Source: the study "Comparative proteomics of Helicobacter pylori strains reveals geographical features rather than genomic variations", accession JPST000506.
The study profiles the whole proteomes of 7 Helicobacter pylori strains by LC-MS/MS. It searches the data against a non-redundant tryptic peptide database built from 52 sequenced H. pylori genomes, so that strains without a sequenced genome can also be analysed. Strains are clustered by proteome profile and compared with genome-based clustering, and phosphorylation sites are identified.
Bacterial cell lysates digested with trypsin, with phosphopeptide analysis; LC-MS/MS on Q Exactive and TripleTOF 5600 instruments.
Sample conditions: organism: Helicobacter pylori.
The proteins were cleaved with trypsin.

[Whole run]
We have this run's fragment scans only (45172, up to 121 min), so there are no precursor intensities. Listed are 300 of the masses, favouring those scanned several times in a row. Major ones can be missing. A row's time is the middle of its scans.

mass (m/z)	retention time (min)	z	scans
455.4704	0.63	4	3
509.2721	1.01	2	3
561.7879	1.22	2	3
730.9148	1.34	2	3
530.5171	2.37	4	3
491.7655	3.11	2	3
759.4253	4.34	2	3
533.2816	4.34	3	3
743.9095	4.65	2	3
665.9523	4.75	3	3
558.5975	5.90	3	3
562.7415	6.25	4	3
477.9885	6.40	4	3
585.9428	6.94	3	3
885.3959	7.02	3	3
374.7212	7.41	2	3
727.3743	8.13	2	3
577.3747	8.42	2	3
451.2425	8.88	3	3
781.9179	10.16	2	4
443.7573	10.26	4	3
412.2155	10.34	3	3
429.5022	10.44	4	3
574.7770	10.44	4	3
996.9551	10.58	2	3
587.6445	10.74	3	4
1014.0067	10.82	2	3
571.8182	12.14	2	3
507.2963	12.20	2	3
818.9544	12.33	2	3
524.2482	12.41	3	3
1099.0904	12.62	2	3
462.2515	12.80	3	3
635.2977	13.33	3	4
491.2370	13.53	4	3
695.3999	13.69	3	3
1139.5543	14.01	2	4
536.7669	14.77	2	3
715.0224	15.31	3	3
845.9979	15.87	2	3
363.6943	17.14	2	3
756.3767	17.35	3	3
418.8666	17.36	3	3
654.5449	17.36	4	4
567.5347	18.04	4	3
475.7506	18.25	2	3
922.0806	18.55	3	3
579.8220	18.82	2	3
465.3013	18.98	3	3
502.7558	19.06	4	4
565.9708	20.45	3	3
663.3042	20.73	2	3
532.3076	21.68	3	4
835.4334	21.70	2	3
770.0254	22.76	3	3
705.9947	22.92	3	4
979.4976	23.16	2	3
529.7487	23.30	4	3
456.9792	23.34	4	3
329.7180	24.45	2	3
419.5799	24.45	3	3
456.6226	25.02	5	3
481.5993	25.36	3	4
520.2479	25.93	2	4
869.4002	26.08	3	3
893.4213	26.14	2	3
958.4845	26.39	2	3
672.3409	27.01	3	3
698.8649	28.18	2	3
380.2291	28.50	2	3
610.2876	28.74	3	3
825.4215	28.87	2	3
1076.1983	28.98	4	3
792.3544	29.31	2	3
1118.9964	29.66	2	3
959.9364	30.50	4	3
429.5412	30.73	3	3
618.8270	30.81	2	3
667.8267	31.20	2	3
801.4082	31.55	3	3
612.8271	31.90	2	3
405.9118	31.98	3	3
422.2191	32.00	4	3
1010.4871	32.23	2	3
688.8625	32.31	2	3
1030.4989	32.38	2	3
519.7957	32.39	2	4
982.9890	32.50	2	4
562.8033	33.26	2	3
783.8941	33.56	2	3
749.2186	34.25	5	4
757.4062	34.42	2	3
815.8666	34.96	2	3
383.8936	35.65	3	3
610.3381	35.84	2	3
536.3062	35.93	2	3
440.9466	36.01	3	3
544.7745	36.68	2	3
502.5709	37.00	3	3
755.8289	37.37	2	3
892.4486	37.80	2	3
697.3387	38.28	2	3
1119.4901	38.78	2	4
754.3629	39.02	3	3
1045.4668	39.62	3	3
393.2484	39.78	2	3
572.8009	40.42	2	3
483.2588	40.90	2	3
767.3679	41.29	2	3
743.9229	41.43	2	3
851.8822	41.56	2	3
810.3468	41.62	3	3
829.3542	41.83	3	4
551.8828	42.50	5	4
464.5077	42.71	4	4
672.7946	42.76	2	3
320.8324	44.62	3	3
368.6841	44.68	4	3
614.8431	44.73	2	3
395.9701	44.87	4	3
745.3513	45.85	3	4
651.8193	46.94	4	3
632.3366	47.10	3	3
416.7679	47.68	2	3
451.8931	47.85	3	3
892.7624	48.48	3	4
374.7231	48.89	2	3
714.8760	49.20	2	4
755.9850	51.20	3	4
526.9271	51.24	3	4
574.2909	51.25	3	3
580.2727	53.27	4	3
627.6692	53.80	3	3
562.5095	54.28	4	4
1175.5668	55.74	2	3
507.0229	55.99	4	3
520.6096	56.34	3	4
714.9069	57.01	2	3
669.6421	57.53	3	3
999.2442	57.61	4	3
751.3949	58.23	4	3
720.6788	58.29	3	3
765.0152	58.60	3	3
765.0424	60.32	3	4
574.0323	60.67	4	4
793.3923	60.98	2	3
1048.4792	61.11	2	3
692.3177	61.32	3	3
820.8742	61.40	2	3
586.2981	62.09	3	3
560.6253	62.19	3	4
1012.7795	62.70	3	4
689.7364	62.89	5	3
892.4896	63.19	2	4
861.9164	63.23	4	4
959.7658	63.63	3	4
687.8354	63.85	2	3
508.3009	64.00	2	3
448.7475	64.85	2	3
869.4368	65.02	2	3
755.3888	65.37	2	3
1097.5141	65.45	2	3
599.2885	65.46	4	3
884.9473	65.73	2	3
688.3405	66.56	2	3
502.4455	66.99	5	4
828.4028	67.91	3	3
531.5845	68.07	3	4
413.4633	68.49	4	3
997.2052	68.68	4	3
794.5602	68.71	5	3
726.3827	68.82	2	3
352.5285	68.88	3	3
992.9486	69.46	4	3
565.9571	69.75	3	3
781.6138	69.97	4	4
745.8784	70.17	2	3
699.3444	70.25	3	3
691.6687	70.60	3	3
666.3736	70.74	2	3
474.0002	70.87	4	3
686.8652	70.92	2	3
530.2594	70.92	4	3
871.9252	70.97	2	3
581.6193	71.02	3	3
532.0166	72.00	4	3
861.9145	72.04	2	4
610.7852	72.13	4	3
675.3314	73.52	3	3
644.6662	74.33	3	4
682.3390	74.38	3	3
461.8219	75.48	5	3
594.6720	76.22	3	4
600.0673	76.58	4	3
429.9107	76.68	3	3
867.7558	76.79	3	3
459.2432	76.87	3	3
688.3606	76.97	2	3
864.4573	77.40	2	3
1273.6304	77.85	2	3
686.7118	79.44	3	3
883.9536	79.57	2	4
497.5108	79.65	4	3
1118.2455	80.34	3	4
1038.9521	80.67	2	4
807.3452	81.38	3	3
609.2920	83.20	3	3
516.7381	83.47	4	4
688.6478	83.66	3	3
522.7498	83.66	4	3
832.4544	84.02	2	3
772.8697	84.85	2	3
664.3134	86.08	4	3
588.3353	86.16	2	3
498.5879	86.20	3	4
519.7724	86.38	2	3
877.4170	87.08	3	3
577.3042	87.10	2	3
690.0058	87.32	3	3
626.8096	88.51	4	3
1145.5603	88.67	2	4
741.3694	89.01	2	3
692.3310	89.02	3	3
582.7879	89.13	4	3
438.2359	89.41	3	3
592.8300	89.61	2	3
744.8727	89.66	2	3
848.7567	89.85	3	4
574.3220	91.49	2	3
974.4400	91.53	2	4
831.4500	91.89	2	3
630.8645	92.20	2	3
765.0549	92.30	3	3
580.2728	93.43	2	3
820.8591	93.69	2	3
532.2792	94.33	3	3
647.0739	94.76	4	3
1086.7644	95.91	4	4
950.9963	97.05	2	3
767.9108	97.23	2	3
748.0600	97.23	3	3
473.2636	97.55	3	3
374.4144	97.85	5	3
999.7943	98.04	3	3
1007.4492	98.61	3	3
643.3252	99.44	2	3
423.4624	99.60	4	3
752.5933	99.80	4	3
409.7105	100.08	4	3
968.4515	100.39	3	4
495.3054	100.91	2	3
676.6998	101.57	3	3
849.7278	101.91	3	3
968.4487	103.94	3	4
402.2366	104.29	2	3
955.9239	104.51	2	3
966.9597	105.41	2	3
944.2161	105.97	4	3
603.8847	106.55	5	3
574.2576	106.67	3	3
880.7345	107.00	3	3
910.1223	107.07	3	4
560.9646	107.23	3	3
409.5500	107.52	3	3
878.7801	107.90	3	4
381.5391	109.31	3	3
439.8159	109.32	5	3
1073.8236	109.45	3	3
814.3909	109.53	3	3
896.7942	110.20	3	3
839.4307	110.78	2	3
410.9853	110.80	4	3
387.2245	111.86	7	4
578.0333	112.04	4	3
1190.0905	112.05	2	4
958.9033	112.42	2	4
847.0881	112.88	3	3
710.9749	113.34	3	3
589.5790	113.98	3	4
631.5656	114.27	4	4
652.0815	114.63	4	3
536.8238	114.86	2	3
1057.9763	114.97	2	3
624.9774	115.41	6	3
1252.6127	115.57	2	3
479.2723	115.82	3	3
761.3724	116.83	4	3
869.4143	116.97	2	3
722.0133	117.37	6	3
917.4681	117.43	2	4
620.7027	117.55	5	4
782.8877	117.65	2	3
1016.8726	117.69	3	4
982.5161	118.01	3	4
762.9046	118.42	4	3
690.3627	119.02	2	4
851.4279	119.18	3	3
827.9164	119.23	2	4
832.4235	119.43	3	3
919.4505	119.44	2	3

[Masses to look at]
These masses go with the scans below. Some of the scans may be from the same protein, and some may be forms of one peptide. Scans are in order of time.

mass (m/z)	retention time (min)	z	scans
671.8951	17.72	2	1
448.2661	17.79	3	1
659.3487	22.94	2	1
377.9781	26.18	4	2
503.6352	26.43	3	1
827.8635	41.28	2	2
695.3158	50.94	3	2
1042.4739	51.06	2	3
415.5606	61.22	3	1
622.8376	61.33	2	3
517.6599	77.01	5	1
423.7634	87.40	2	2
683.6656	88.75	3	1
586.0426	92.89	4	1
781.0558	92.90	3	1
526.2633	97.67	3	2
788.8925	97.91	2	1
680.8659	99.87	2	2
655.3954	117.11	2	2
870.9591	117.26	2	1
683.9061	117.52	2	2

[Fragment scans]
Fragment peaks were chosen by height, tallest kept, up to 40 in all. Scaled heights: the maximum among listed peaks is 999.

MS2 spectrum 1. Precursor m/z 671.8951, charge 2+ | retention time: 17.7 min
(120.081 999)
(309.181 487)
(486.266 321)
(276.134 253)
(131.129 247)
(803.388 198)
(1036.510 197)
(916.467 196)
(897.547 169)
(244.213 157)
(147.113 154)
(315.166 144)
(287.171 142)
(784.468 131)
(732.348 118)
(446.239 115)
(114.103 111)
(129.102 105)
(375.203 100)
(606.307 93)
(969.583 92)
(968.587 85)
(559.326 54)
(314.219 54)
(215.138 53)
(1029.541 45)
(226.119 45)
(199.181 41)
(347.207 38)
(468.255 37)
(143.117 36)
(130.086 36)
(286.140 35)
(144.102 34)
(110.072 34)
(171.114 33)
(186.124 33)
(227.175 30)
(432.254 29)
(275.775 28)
Candidate: AGFVALIGKPNAGK, strong
Fragment ions: [(120.081, "immonium F"), (129.102, "y1-H2O"), (130.086, "y1-NH3"), (143.117, "int VA-CO"), (147.113, "y1"), (171.114, "int VA"), (186.124, "y2-H2O"), (199.181, "int LI-CO"), (227.175, "int LI"), (276.134, "b3"), (347.207, "a4"), (375.203, "b4"), (446.239, "b5"), (486.266, "y5"), (559.326, "b6"), (784.468, "y8"), (897.547, "y9"), (968.587, "y10"), (969.583, "y10 M+1")]

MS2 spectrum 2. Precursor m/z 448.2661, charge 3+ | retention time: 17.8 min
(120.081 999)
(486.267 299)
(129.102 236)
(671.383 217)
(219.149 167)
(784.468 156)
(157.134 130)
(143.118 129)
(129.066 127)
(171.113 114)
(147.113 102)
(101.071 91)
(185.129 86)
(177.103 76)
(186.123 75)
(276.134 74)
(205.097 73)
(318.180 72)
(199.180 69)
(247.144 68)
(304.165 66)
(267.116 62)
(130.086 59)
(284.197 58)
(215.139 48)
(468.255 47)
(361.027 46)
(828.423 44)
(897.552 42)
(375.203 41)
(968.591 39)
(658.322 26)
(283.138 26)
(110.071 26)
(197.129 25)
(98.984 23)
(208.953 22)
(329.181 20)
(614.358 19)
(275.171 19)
The same neutral mass as scan 1, in a different charge state and at about the same time. Recurring here: scan 1's b3, b4, y1, y5, y8, y9 and y10.
Candidate: AGFVALIGKPNAGK, very strong
Fragment ions: [(101.071, "a2"), (120.081, "immonium F"), (129.066, "b2"), (129.102, "y1-H2O"), (130.086, "y1-NH3"), (143.118, "int VA-CO"), (147.113, "y1"), (157.134, "int AL-CO"), (171.113, "int VA"), (177.103, "int GF-CO"), (185.129, "int AL"), (186.123, "y2-H2O"), (205.097, "int GF"), (219.149, "int FV-CO"), (247.144, "int FV"), (275.171, "y3"), (276.134, "b3"), (283.138, "int PNA"), (284.197, "int VAL"), (304.165, "int GFV"), (318.180, "int FVA"), (375.203, "b4"), (486.267, "y5"), (614.358, "y6"), (671.383, "y7"), (784.468, "y8"), (897.552, "y9"), (968.591, "y10")]

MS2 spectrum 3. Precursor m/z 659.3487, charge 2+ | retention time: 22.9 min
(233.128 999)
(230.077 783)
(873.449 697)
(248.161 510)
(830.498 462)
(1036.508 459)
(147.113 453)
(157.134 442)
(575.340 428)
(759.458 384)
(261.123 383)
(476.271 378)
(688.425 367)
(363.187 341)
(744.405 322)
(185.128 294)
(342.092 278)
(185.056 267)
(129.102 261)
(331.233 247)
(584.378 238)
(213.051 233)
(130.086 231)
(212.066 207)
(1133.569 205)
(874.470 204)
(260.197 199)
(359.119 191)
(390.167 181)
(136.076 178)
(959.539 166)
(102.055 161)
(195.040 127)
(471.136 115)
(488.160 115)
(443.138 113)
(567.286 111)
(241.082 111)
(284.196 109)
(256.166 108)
Candidate: LAPYEC(cam)GPVALK, very strong
Fragment ions: [(102.055, "immonium E"), (129.102, "y1-H2O"), (130.086, "y1-NH3"), (136.076, "immonium Y"), (147.113, "y1"), (157.134, "a2"), (185.128, "b2"), (260.197, "y2"), (284.196, "int VAL"), (331.233, "y3"), (390.167, "int PYE"), (567.286, "y10²⁺"), (584.378, "y6"), (744.405, "y7"), (873.449, "y8"), (1036.508, "y9"), (1133.569, "y10")]
Probable co-eluting peptide: DNEEAALVLDTK, charge 2, m/z 659.33; its peaks: b2 230.077, y2 248.161, b3 359.119, y3 363.187, y4 476.271, b4 488.160, y5 575.340, y6 688.425, y7 759.458, y8 830.498, y9 959.539

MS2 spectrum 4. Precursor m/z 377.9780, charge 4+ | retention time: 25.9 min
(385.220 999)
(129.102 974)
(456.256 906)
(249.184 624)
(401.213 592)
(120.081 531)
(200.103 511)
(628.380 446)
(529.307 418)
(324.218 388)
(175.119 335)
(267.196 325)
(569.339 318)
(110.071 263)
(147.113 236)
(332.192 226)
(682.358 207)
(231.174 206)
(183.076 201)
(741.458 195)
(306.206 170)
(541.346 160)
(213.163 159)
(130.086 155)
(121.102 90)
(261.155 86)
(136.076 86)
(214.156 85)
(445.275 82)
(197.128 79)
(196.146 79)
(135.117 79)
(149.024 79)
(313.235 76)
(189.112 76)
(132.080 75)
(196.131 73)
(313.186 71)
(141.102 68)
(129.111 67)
Candidate: RLDALAQIVKPER, very strong
Fragment ions: [(129.111, "a1"), (175.119, "y1"), (313.186, "int LAQ"), (385.220, "b3"), (401.213, "y3"), (456.256, "b4"), (529.307, "y4"), (541.346, "a5"), (569.339, "b5"), (628.380, "y5"), (741.458, "y6")]

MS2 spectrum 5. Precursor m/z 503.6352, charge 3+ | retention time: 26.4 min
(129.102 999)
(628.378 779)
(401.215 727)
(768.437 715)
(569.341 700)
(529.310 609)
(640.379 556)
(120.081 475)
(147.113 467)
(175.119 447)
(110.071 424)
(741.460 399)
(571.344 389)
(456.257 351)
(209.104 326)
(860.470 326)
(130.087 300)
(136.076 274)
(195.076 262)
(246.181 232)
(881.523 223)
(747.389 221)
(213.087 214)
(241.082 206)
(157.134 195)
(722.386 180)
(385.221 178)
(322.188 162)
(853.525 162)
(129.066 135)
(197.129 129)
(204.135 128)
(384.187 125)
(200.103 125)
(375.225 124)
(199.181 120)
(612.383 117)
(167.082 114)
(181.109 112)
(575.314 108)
The same neutral mass as scan 4, at another charge. Shared peaks include that scan's b3, b4, b5, y1, y3, y4, y5 and y6.
Candidate: RLDALAQIVKPER, very strong
Fragment ions: [(175.119, "y1"), (200.103, "int AQ"), (384.187, "y3-NH3"), (385.221, "b3"), (401.215, "y3"), (456.257, "b4"), (529.310, "y4"), (569.341, "b5"), (612.383, "a6"), (628.378, "y5"), (640.379, "b6"), (741.460, "y6"), (768.437, "b7"), (853.525, "a8"), (881.523, "b8")]

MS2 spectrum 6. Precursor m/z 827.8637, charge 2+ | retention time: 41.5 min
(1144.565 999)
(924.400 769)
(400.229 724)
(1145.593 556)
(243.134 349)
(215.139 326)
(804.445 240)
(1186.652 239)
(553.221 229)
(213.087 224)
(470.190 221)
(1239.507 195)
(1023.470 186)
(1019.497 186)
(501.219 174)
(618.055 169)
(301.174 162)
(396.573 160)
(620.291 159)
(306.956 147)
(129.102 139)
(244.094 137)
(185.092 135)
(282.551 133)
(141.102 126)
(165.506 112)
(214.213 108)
Candidate: LEEEMVSMSEDEVK, strong
Fragment ions: [(129.102, "y1-H2O"), (215.139, "a2"), (243.134, "b2"), (501.219, "b4"), (924.400, "y8"), (1023.470, "y9")]

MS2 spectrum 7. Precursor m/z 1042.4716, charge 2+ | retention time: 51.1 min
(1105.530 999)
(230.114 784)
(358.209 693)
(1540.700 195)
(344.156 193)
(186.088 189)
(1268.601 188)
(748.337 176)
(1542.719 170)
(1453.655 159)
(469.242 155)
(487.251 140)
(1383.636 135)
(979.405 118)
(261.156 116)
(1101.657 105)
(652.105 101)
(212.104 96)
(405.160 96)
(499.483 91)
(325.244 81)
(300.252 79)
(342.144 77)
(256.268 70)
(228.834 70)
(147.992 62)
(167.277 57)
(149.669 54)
Candidate: TQNAESANYPFC(cam)TIEPNK, very strong
Fragment ions: [(186.088, "int NA"), (212.104, "b2-H2O"), (230.114, "b2"), (261.156, "y2"), (344.156, "b3"), (358.209, "y3"), (405.160, "int PFC(cam)"), (469.242, "y4-H2O"), (487.251, "y4"), (748.337, "int PFC(cam)TIE"), (979.405, "b9"), (1105.530, "y9"), (1268.601, "y10"), (1540.700, "y13")]

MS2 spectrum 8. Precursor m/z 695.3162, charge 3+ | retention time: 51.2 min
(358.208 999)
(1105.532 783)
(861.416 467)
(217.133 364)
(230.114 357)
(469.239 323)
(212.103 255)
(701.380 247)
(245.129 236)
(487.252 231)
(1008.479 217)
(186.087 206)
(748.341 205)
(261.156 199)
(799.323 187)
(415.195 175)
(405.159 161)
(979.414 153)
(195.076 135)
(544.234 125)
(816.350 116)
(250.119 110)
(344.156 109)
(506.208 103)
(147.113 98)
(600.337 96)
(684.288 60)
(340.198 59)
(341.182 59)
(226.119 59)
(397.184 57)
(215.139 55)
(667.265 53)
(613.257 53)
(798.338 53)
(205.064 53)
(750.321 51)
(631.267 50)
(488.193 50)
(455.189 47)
The same neutral mass as scan 7, at another charge and at about the same time. Recurring here: scan 7's b2, b3, b9, y2, y3, y4 and y9.
Candidate: TQNAESANYPFC(cam)TIEPNK, very strong
Fragment ions: [(147.113, "y1"), (186.087, "int NA"), (212.103, "b2-H2O"), (215.139, "int TI"), (217.133, "int PF-CO"), (230.114, "b2"), (245.129, "int PF"), (261.156, "y2"), (340.198, "y3-H2O"), (341.182, "y3-NH3"), (344.156, "b3"), (358.208, "y3"), (397.184, "b4-H2O"), (405.159, "int PFC(cam)"), (415.195, "b4"), (469.239, "y4-H2O"), (487.252, "y4"), (506.208, "int PFC(cam)T"), (544.234, "b5"), (600.337, "y5"), (613.257, "b6-H2O"), (631.267, "b6"), (684.288, "b7-H2O"), (701.380, "y6"), (798.338, "b8-H2O"), (799.323, "b8-NH3"), (816.350, "b8"), (861.416, "y7"), (979.414, "b9"), (1008.479, "y8"), (1105.532, "y9")]

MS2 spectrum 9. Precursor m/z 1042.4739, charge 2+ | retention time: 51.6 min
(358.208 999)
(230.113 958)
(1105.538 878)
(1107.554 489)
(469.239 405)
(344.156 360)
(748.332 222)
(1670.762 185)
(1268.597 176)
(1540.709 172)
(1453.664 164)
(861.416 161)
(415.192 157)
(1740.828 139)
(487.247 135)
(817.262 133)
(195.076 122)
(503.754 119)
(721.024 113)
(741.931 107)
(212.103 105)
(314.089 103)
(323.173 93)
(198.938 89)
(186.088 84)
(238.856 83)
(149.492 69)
Same precursor as scan 7. The peaks in common include that scan's b2, b3, y3, y4, y9, y10 and y13.
Candidate: TQNAESANYPFC(cam)TIEPNK, very strong
Fragment ions: [(186.088, "int NA"), (212.103, "b2-H2O"), (230.113, "b2"), (344.156, "b3"), (358.208, "y3"), (415.192, "b4"), (469.239, "y4-H2O"), (487.247, "y4"), (748.332, "int PFC(cam)TIE"), (861.416, "y7"), (1105.538, "y9"), (1268.597, "y10"), (1540.709, "y13")]

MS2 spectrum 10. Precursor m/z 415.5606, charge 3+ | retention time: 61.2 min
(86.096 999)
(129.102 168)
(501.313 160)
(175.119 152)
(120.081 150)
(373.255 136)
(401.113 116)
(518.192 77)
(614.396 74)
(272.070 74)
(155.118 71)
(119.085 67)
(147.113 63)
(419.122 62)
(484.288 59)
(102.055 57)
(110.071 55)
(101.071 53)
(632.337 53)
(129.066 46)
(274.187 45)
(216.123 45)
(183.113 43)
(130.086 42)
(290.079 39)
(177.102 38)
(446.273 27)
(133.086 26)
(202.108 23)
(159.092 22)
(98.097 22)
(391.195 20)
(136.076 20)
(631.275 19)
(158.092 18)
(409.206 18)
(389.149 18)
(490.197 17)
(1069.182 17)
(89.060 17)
Candidate: EC(cam)EVILQVVR, very strong
Fragment ions: [(86.096, "immonium L/I"), (101.071, "immonium Q"), (102.055, "a1"), (158.092, "y1-NH3"), (175.119, "y1"), (272.070, "b2-H2O"), (274.187, "y2"), (290.079, "b2"), (373.255, "y3"), (389.149, "int C(cam)EV"), (401.113, "b3-H2O"), (419.122, "b3"), (484.288, "y4-NH3"), (490.197, "a4"), (501.313, "y4"), (518.192, "b4"), (614.396, "y5"), (631.275, "b5")]

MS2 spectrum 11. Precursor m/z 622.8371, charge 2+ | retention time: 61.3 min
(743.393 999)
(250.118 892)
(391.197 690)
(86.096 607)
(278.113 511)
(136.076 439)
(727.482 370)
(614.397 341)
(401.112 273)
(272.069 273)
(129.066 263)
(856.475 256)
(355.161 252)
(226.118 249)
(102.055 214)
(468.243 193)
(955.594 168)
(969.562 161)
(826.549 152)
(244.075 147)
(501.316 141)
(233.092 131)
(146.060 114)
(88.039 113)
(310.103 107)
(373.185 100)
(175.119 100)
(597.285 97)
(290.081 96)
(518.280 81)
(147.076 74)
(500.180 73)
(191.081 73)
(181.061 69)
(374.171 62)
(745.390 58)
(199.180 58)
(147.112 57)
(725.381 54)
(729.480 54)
The same neutral mass as scan 10, at another charge and at about the same time. The peaks in common include scan 10's b2, y1, y4 and y5.
Candidate: EC(cam)EVILQVVR, very strong
Fragment ions: [(86.096, "immonium L/I"), (102.055, "a1"), (175.119, "y1"), (272.069, "b2-H2O"), (290.081, "b2"), (401.112, "b3-H2O"), (500.180, "b4-H2O"), (501.316, "y4"), (614.397, "y5"), (727.482, "y6"), (826.549, "y7"), (955.594, "y8")]

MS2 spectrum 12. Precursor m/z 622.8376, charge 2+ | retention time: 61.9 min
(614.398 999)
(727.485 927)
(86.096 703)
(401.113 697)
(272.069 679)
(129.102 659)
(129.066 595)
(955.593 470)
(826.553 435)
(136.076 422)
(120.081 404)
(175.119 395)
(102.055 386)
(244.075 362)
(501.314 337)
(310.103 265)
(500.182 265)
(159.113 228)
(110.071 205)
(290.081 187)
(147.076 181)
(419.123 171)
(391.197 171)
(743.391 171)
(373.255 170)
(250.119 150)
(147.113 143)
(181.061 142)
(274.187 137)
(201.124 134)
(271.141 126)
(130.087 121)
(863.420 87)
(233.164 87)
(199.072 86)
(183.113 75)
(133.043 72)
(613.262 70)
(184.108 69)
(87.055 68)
The same neutral mass as scan 10, at another charge. Recurring here: scan 10's b2, b3, y1, y2, y3, y4 and y5.
Candidate: EC(cam)EVILQVVR, very strong
Fragment ions: [(86.096, "immonium L/I"), (102.055, "a1"), (133.043, "immonium C(cam)"), (175.119, "y1"), (272.069, "b2-H2O"), (274.187, "y2"), (290.081, "b2"), (373.255, "y3"), (401.113, "b3-H2O"), (419.123, "b3"), (500.182, "b4-H2O"), (501.314, "y4"), (613.262, "b5-H2O"), (614.398, "y5"), (727.485, "y6"), (826.553, "y7"), (955.593, "y8")]

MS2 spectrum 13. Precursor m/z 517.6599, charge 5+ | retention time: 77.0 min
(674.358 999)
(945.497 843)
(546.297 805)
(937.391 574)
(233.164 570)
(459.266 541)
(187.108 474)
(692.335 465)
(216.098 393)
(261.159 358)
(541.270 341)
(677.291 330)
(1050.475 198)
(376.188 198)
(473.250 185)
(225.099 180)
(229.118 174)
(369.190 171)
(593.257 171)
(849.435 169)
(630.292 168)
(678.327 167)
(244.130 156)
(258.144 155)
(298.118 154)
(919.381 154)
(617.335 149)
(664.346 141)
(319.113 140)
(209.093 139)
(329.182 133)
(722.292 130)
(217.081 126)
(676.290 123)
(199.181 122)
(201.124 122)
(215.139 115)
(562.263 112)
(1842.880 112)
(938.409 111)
Candidate: DKEGYESQIIFLDTPGLHHQEK, strong
Fragment ions: [(244.130, "b2"), (258.144, "y2-H2O"), (329.182, "int SQI"), (376.188, "int FLD"), (473.250, "y8²⁺"), (541.270, "y4"), (593.257, "b5"), (678.327, "y5"), (722.292, "b6"), (919.381, "b8-H2O"), (937.391, "b8"), (945.497, "y8"), (1050.475, "b9")]

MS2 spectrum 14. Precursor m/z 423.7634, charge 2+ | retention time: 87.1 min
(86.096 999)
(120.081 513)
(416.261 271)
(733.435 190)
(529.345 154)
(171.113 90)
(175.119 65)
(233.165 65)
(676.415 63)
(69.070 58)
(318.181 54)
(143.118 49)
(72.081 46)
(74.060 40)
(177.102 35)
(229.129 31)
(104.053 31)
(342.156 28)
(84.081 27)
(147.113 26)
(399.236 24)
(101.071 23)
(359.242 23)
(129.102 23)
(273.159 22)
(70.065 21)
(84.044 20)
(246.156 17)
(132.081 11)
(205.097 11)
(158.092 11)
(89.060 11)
Candidate: LGYIPKR, very weak
Fragment ions: [(70.065, "immonium P"), (84.081, "immonium K-NH3"), (86.096, "immonium L/I"), (143.118, "a2"), (158.092, "y1-NH3"), (171.113, "b2"), (175.119, "y1"), (676.415, "y5"), (733.435, "y6")]

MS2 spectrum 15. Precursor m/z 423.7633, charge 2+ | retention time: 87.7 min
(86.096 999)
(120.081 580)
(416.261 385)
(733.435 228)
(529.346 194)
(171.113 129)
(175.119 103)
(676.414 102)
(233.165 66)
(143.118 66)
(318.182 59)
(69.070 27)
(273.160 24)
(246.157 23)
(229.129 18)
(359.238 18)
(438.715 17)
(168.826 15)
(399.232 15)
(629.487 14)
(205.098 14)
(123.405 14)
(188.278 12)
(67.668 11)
Candidate: LGYIPKR, weak
Fragment ions: [(86.096, "immonium L/I"), (143.118, "a2"), (171.113, "b2"), (175.119, "y1"), (676.414, "y5"), (733.435, "y6")]

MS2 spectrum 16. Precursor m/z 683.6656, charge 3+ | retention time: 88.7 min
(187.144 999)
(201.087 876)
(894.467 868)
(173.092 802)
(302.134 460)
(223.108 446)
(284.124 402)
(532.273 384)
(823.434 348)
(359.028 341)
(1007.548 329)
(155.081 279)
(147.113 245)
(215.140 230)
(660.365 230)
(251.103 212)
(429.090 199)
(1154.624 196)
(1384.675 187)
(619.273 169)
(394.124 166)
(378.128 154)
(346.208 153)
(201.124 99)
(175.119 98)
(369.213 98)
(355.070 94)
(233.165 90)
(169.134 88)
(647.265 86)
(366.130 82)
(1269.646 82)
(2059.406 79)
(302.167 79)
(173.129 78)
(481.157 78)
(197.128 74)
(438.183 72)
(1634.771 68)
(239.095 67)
Candidate: AETISYDDFIAYKGEAGAK, very strong
Fragment ions: [(147.113, "y1"), (173.092, "a2"), (187.144, "int TI-CO"), (197.128, "int TI-H2O"), (201.087, "b2"), (201.124, "y2-NH3"), (215.140, "int TI"), (223.108, "int SY-CO"), (251.103, "int SY"), (284.124, "b3-H2O"), (302.134, "b3"), (346.208, "y4"), (366.130, "int SYD"), (378.128, "int DDF"), (394.124, "int YDD"), (481.157, "int SYDD"), (532.273, "y6"), (660.365, "y7"), (823.434, "y8"), (894.467, "y9"), (1007.548, "y10"), (1154.624, "y11"), (1269.646, "y12"), (1384.675, "y13"), (1634.771, "y15")]

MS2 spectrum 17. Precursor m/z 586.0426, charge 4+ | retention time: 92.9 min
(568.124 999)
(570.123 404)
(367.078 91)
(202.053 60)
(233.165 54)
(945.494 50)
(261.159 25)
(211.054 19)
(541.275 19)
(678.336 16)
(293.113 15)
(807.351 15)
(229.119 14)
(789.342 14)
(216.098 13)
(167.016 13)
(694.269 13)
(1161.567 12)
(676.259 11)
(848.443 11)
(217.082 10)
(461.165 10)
Against scan 13, this peptide measures about 243.12 Da lighter. Shared peaks include scan 13's y4, y5 and y8. Shifted by that mass: scan 13's b8 to 694.269 (b6 here), b9 to 807.351 (b7 here).
Candidate: EGYESQIIFLDTPGLHHQEK, strong
Fragment ions: [(461.165, "b4-H2O"), (541.275, "y4"), (676.259, "b6-H2O"), (678.336, "y5"), (694.269, "b6"), (789.342, "b7-H2O"), (807.351, "b7"), (848.443, "y7"), (945.494, "y8"), (1161.567, "y10")]

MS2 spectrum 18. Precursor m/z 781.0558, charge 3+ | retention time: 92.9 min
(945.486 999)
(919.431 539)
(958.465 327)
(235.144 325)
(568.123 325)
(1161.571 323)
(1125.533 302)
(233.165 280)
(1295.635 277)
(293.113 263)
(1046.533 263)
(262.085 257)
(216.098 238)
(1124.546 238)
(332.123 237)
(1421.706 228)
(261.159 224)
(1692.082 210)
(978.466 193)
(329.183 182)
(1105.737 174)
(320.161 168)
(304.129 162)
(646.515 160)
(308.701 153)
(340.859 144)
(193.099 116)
Candidate: EGYESQIIFLDTPGLHHQEK, weak
Fragment ions: [(329.183, "int SQI"), (332.123, "b3-H2O"), (945.486, "y8"), (1046.533, "y9"), (1161.571, "y10"), (1295.635, "b11"), (1421.706, "y12")]

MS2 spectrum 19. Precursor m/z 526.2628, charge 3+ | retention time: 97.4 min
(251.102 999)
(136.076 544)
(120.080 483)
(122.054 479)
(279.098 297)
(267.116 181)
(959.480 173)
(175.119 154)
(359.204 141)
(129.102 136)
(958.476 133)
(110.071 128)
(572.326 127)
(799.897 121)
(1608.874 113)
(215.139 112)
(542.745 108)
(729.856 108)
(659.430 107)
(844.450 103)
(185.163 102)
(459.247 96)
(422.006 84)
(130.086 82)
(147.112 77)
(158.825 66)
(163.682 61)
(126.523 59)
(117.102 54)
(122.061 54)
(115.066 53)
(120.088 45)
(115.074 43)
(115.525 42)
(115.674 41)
Candidate: DYIVQDGDVLHFR, strong
Fragment ions: [(110.071, "immonium H"), (120.080, "immonium F"), (136.076, "immonium Y"), (175.119, "y1"), (251.102, "a2"), (279.098, "b2"), (459.247, "y3"), (572.326, "y4"), (958.476, "y8")]

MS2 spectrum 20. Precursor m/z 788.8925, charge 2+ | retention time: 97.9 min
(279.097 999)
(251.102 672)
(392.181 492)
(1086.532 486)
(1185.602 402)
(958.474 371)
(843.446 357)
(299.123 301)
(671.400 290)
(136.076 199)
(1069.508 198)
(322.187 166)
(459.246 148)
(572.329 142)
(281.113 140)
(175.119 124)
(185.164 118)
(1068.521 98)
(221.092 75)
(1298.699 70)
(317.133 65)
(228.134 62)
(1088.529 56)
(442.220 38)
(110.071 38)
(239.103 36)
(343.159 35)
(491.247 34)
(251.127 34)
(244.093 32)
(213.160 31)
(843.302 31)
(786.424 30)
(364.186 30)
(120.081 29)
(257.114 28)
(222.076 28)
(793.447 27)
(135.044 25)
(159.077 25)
The same neutral mass as scan 19, at another charge and at about the same time. Recurring here: that scan's b2, y1, y3, y4 and y8.
Candidate: DYIVQDGDVLHFR, very strong
Fragment ions: [(110.071, "immonium H"), (120.081, "immonium F"), (136.076, "immonium Y"), (175.119, "y1"), (185.164, "int IV-CO"), (213.160, "int IV"), (228.134, "int VQ"), (244.093, "int QD"), (251.102, "a2"), (279.097, "b2"), (322.187, "y2"), (343.159, "int VQD"), (364.186, "a3"), (392.181, "b3"), (442.220, "y3-NH3"), (459.246, "y3"), (491.247, "b4"), (572.329, "y4"), (671.400, "y5"), (786.424, "y6"), (843.446, "y7"), (958.474, "y8"), (1068.521, "y9-H2O"), (1069.508, "y9-NH3"), (1086.532, "y9"), (1185.602, "y10")]

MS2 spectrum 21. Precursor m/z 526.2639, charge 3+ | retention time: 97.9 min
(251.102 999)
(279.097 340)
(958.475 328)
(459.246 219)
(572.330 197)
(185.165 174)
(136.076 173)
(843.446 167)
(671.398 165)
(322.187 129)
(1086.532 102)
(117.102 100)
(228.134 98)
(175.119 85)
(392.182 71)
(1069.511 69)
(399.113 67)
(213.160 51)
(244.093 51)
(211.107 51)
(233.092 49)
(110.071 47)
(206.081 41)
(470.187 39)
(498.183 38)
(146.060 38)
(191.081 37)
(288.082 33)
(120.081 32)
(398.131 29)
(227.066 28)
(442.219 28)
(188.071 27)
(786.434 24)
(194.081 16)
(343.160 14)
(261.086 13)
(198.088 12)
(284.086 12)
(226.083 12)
Same neutral mass as scan 20, in a different charge state and at about the same time. The peaks in common include scan 20's y1, y2, y3, y4, y5, y7, y8 and y9.
Candidate: DYIVQDGDVLHFR, very strong
Fragment ions: [(110.071, "immonium H"), (120.081, "immonium F"), (136.076, "immonium Y"), (175.119, "y1"), (185.165, "int IV-CO"), (213.160, "int IV"), (228.134, "int VQ"), (244.093, "int QD"), (251.102, "a2"), (261.086, "b2-H2O"), (279.097, "b2"), (288.082, "int DGD"), (322.187, "y2"), (343.160, "int VQD"), (392.182, "b3"), (442.219, "y3-NH3"), (459.246, "y3"), (572.330, "y4"), (671.398, "y5"), (843.446, "y7"), (958.475, "y8"), (1069.511, "y9-NH3"), (1086.532, "y9")]

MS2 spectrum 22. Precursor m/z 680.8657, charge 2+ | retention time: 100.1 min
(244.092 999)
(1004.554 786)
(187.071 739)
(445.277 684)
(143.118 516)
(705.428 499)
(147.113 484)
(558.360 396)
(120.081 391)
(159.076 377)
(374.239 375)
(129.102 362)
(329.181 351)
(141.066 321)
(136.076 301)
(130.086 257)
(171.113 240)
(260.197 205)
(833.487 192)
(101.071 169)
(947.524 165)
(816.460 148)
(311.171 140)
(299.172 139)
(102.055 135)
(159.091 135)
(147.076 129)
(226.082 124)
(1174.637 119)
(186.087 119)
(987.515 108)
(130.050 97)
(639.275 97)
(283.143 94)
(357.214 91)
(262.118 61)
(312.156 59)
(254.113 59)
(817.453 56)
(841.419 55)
Candidate: GEGLGNQFLANIK, very strong
Fragment ions: [(101.071, "immonium Q"), (102.055, "immonium E"), (120.081, "immonium F"), (129.102, "y1-H2O"), (130.086, "y1-NH3"), (143.118, "int GL-CO"), (147.113, "y1"), (159.076, "a2"), (171.113, "int GL"), (186.087, "int AN"), (187.071, "b2"), (226.082, "b3-H2O"), (244.092, "b3"), (260.197, "y2"), (299.172, "int LAN"), (357.214, "y3-NH3"), (374.239, "y3"), (445.277, "y4"), (558.360, "y5"), (639.275, "b7-NH3"), (705.428, "y6"), (816.460, "y7-NH3"), (833.487, "y7"), (947.524, "y8"), (1004.554, "y9")]

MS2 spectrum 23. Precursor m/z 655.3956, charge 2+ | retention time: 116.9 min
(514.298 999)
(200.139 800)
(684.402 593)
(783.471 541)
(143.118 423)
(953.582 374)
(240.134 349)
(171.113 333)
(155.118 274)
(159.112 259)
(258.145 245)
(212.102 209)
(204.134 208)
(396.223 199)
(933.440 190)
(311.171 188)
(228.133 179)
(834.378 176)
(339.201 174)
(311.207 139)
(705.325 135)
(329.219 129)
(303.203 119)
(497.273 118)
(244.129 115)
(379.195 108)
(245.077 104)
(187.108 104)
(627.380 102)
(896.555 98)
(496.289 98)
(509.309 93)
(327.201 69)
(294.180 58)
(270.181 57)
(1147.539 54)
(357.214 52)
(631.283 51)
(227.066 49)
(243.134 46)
Candidate: GLSVGIVGLPNVGK, very strong
Fragment ions: [(143.118, "a2"), (171.113, "b2"), (187.108, "y2-NH3"), (204.134, "y2"), (212.102, "int PN"), (240.134, "b3-H2O"), (244.129, "int SVG"), (258.145, "b3"), (270.181, "int VGI"), (303.203, "y3"), (311.171, "int PNV"), (327.201, "int GIVG"), (329.219, "a4"), (339.201, "b4-H2O"), (357.214, "b4"), (396.223, "b5-H2O"), (497.273, "y5-NH3"), (509.309, "b6-H2O"), (514.298, "y5"), (627.380, "y6"), (684.402, "y7"), (783.471, "y8"), (896.555, "y9"), (953.582, "y10")]

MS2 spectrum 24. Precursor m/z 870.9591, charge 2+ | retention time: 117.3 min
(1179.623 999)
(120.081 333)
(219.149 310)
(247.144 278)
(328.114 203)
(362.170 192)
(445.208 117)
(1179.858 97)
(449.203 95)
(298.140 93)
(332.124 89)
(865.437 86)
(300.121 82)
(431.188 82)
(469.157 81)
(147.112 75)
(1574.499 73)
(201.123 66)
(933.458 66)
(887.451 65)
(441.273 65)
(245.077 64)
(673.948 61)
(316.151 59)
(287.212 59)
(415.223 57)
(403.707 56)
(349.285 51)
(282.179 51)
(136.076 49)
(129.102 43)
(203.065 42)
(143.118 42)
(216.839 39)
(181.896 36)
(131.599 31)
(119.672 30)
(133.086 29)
Candidate: VFDSLPSTQTYLLEK, moderate
Fragment ions: [(120.081, "immonium F"), (129.102, "y1-H2O"), (136.076, "immonium Y"), (147.112, "y1"), (201.123, "int SL"), (203.065, "int DS"), (219.149, "a2"), (247.144, "b2"), (298.140, "int DSL-H2O"), (316.151, "int DSL"), (362.170, "b3"), (431.188, "b4-H2O"), (449.203, "b4"), (1179.623, "y10")]

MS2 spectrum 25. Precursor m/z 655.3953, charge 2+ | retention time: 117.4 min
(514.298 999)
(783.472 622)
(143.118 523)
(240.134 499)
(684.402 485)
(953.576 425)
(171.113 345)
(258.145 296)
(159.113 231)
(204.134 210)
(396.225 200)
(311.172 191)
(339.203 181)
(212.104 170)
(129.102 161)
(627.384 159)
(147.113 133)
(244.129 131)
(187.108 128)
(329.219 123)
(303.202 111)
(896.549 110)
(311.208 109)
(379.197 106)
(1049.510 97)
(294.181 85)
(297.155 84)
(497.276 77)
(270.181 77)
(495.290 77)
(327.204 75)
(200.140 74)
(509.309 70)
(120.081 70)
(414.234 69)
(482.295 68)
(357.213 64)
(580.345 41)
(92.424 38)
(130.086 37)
Same precursor as scan 23. The peaks in common include scan 23's y2, y3, y5, y6, y7, y8, y9 and y10.
Candidate: GLSVGIVGLPNVGK, very strong
Fragment ions: [(129.102, "y1-H2O"), (130.086, "y1-NH3"), (143.118, "a2"), (147.113, "y1"), (171.113, "b2"), (187.108, "y2-NH3"), (204.134, "y2"), (212.104, "int PN"), (240.134, "b3-H2O"), (244.129, "int SVG"), (258.145, "b3"), (270.181, "int VGI"), (303.202, "y3"), (311.172, "int PNV"), (327.204, "int GIVG"), (329.219, "a4"), (339.203, "b4-H2O"), (357.213, "b4"), (396.225, "b5-H2O"), (414.234, "b5"), (497.276, "y5-NH3"), (509.309, "b6-H2O"), (514.298, "y5"), (627.384, "y6"), (684.402, "y7"), (783.472, "y8"), (896.549, "y9"), (953.576, "y10")]

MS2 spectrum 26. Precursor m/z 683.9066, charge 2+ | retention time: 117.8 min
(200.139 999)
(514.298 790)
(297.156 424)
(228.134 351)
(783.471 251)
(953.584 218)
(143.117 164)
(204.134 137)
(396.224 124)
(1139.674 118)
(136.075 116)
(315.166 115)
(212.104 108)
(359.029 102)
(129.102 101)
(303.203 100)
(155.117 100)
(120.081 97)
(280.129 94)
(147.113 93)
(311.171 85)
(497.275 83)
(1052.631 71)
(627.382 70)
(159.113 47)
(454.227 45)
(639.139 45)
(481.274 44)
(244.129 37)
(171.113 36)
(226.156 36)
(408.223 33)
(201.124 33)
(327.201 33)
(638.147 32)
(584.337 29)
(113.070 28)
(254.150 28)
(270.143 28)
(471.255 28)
Against scan 23, the neutral mass is about 57.02 Da heavier. Shared peaks include scan 23's y2, y3, y5, y6, y8 and y10. Moved by the same mass: that scan's b2 to 228.134, b3 to 315.166.
Candidate: (cam)-GLSVGIVGLPNVGK, moderate
Fragment ions: [(129.102, "y1-H2O"), (143.117, "int GI-CO"), (147.113, "y1"), (171.113, "int GI"), (200.139, "a2"), (201.124, "int LS"), (204.134, "y2"), (212.104, "int PN"), (228.134, "b2"), (244.129, "int SVG"), (297.156, "b3-H2O"), (303.203, "y3"), (311.171, "int PNV"), (315.166, "b3"), (327.201, "int GIVG"), (396.224, "b4-H2O"), (471.255, "b5"), (497.275, "y5-NH3"), (514.298, "y5"), (584.337, "b6"), (627.382, "y6"), (783.471, "y8"), (953.584, "y10"), (1139.674, "y12")]

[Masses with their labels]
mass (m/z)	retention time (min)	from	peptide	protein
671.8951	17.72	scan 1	AGFVALIGKPNAGK	era
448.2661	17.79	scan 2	AGFVALIGKPNAGK	era
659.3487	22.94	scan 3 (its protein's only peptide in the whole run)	LAPYEC(cam)GPVALK	NADH-quinone oxidoreductase subunit (A0ABD6HJ51) (rests on one peptide)
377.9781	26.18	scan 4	RLDALAQIVKPER	ychF
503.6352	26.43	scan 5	RLDALAQIVKPER	ychF
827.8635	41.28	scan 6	LEEEMVSMSEDEVK	ychF
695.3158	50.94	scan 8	TQNAESANYPFC(cam)TIEPNK	ychF
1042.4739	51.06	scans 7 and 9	TQNAESANYPFC(cam)TIEPNK	ychF
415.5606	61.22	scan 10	EC(cam)EVILQVVR	ychF
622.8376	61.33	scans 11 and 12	EC(cam)EVILQVVR	ychF
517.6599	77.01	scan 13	DKEGYESQIIFLDTPGLHHQEK	era
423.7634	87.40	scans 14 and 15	LGYIPKR (only a guess)	a variant or close relative of era, if the peptide is right
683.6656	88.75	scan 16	AETISYDDFIAYKGEAGAK	ychF
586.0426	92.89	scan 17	EGYESQIIFLDTPGLHHQEK	era
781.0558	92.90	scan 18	EGYESQIIFLDTPGLHHQEK (uncertain)	era, if the peptide is right
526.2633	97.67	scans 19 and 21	DYIVQDGDVLHFR	ychF
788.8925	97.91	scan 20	DYIVQDGDVLHFR	ychF
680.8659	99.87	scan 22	GEGLGNQFLANIK	ychF
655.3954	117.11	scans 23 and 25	GLSVGIVGLPNVGK	ychF
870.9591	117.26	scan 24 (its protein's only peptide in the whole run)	VFDSLPSTQTYLLEK (uncertain)	Biotin--[acetyl-CoA-carboxylase] ligase (A0A7K1P179), if the peptide is right (rests on one peptide)
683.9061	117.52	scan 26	(cam)-GLSVGIVGLPNVGK (uncertain)	ychF, if the peptide is right

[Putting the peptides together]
- Scans 1, 2, 13 and 17: 3 peptides of GTPase Era (era, Q9ZLW0). These scans cover residues 5-18 and 52-73 of its 301 residues. Scans 14, 15 and 18 may belong here too.
- Scans 4, 5, 6, 7, 8, 9, 10, 11, 12, 16, 19, 20, 21, 22, 23 and 25: 8 peptides of Ribosome-binding ATPase YchF (ychF, A0A1Q9J8R5). These scans cover residues 2-15, 25-42, 51-63, 84-106, 243-256, 322-340 and 351-363 of its 366 residues. Scan 26 may belong here too.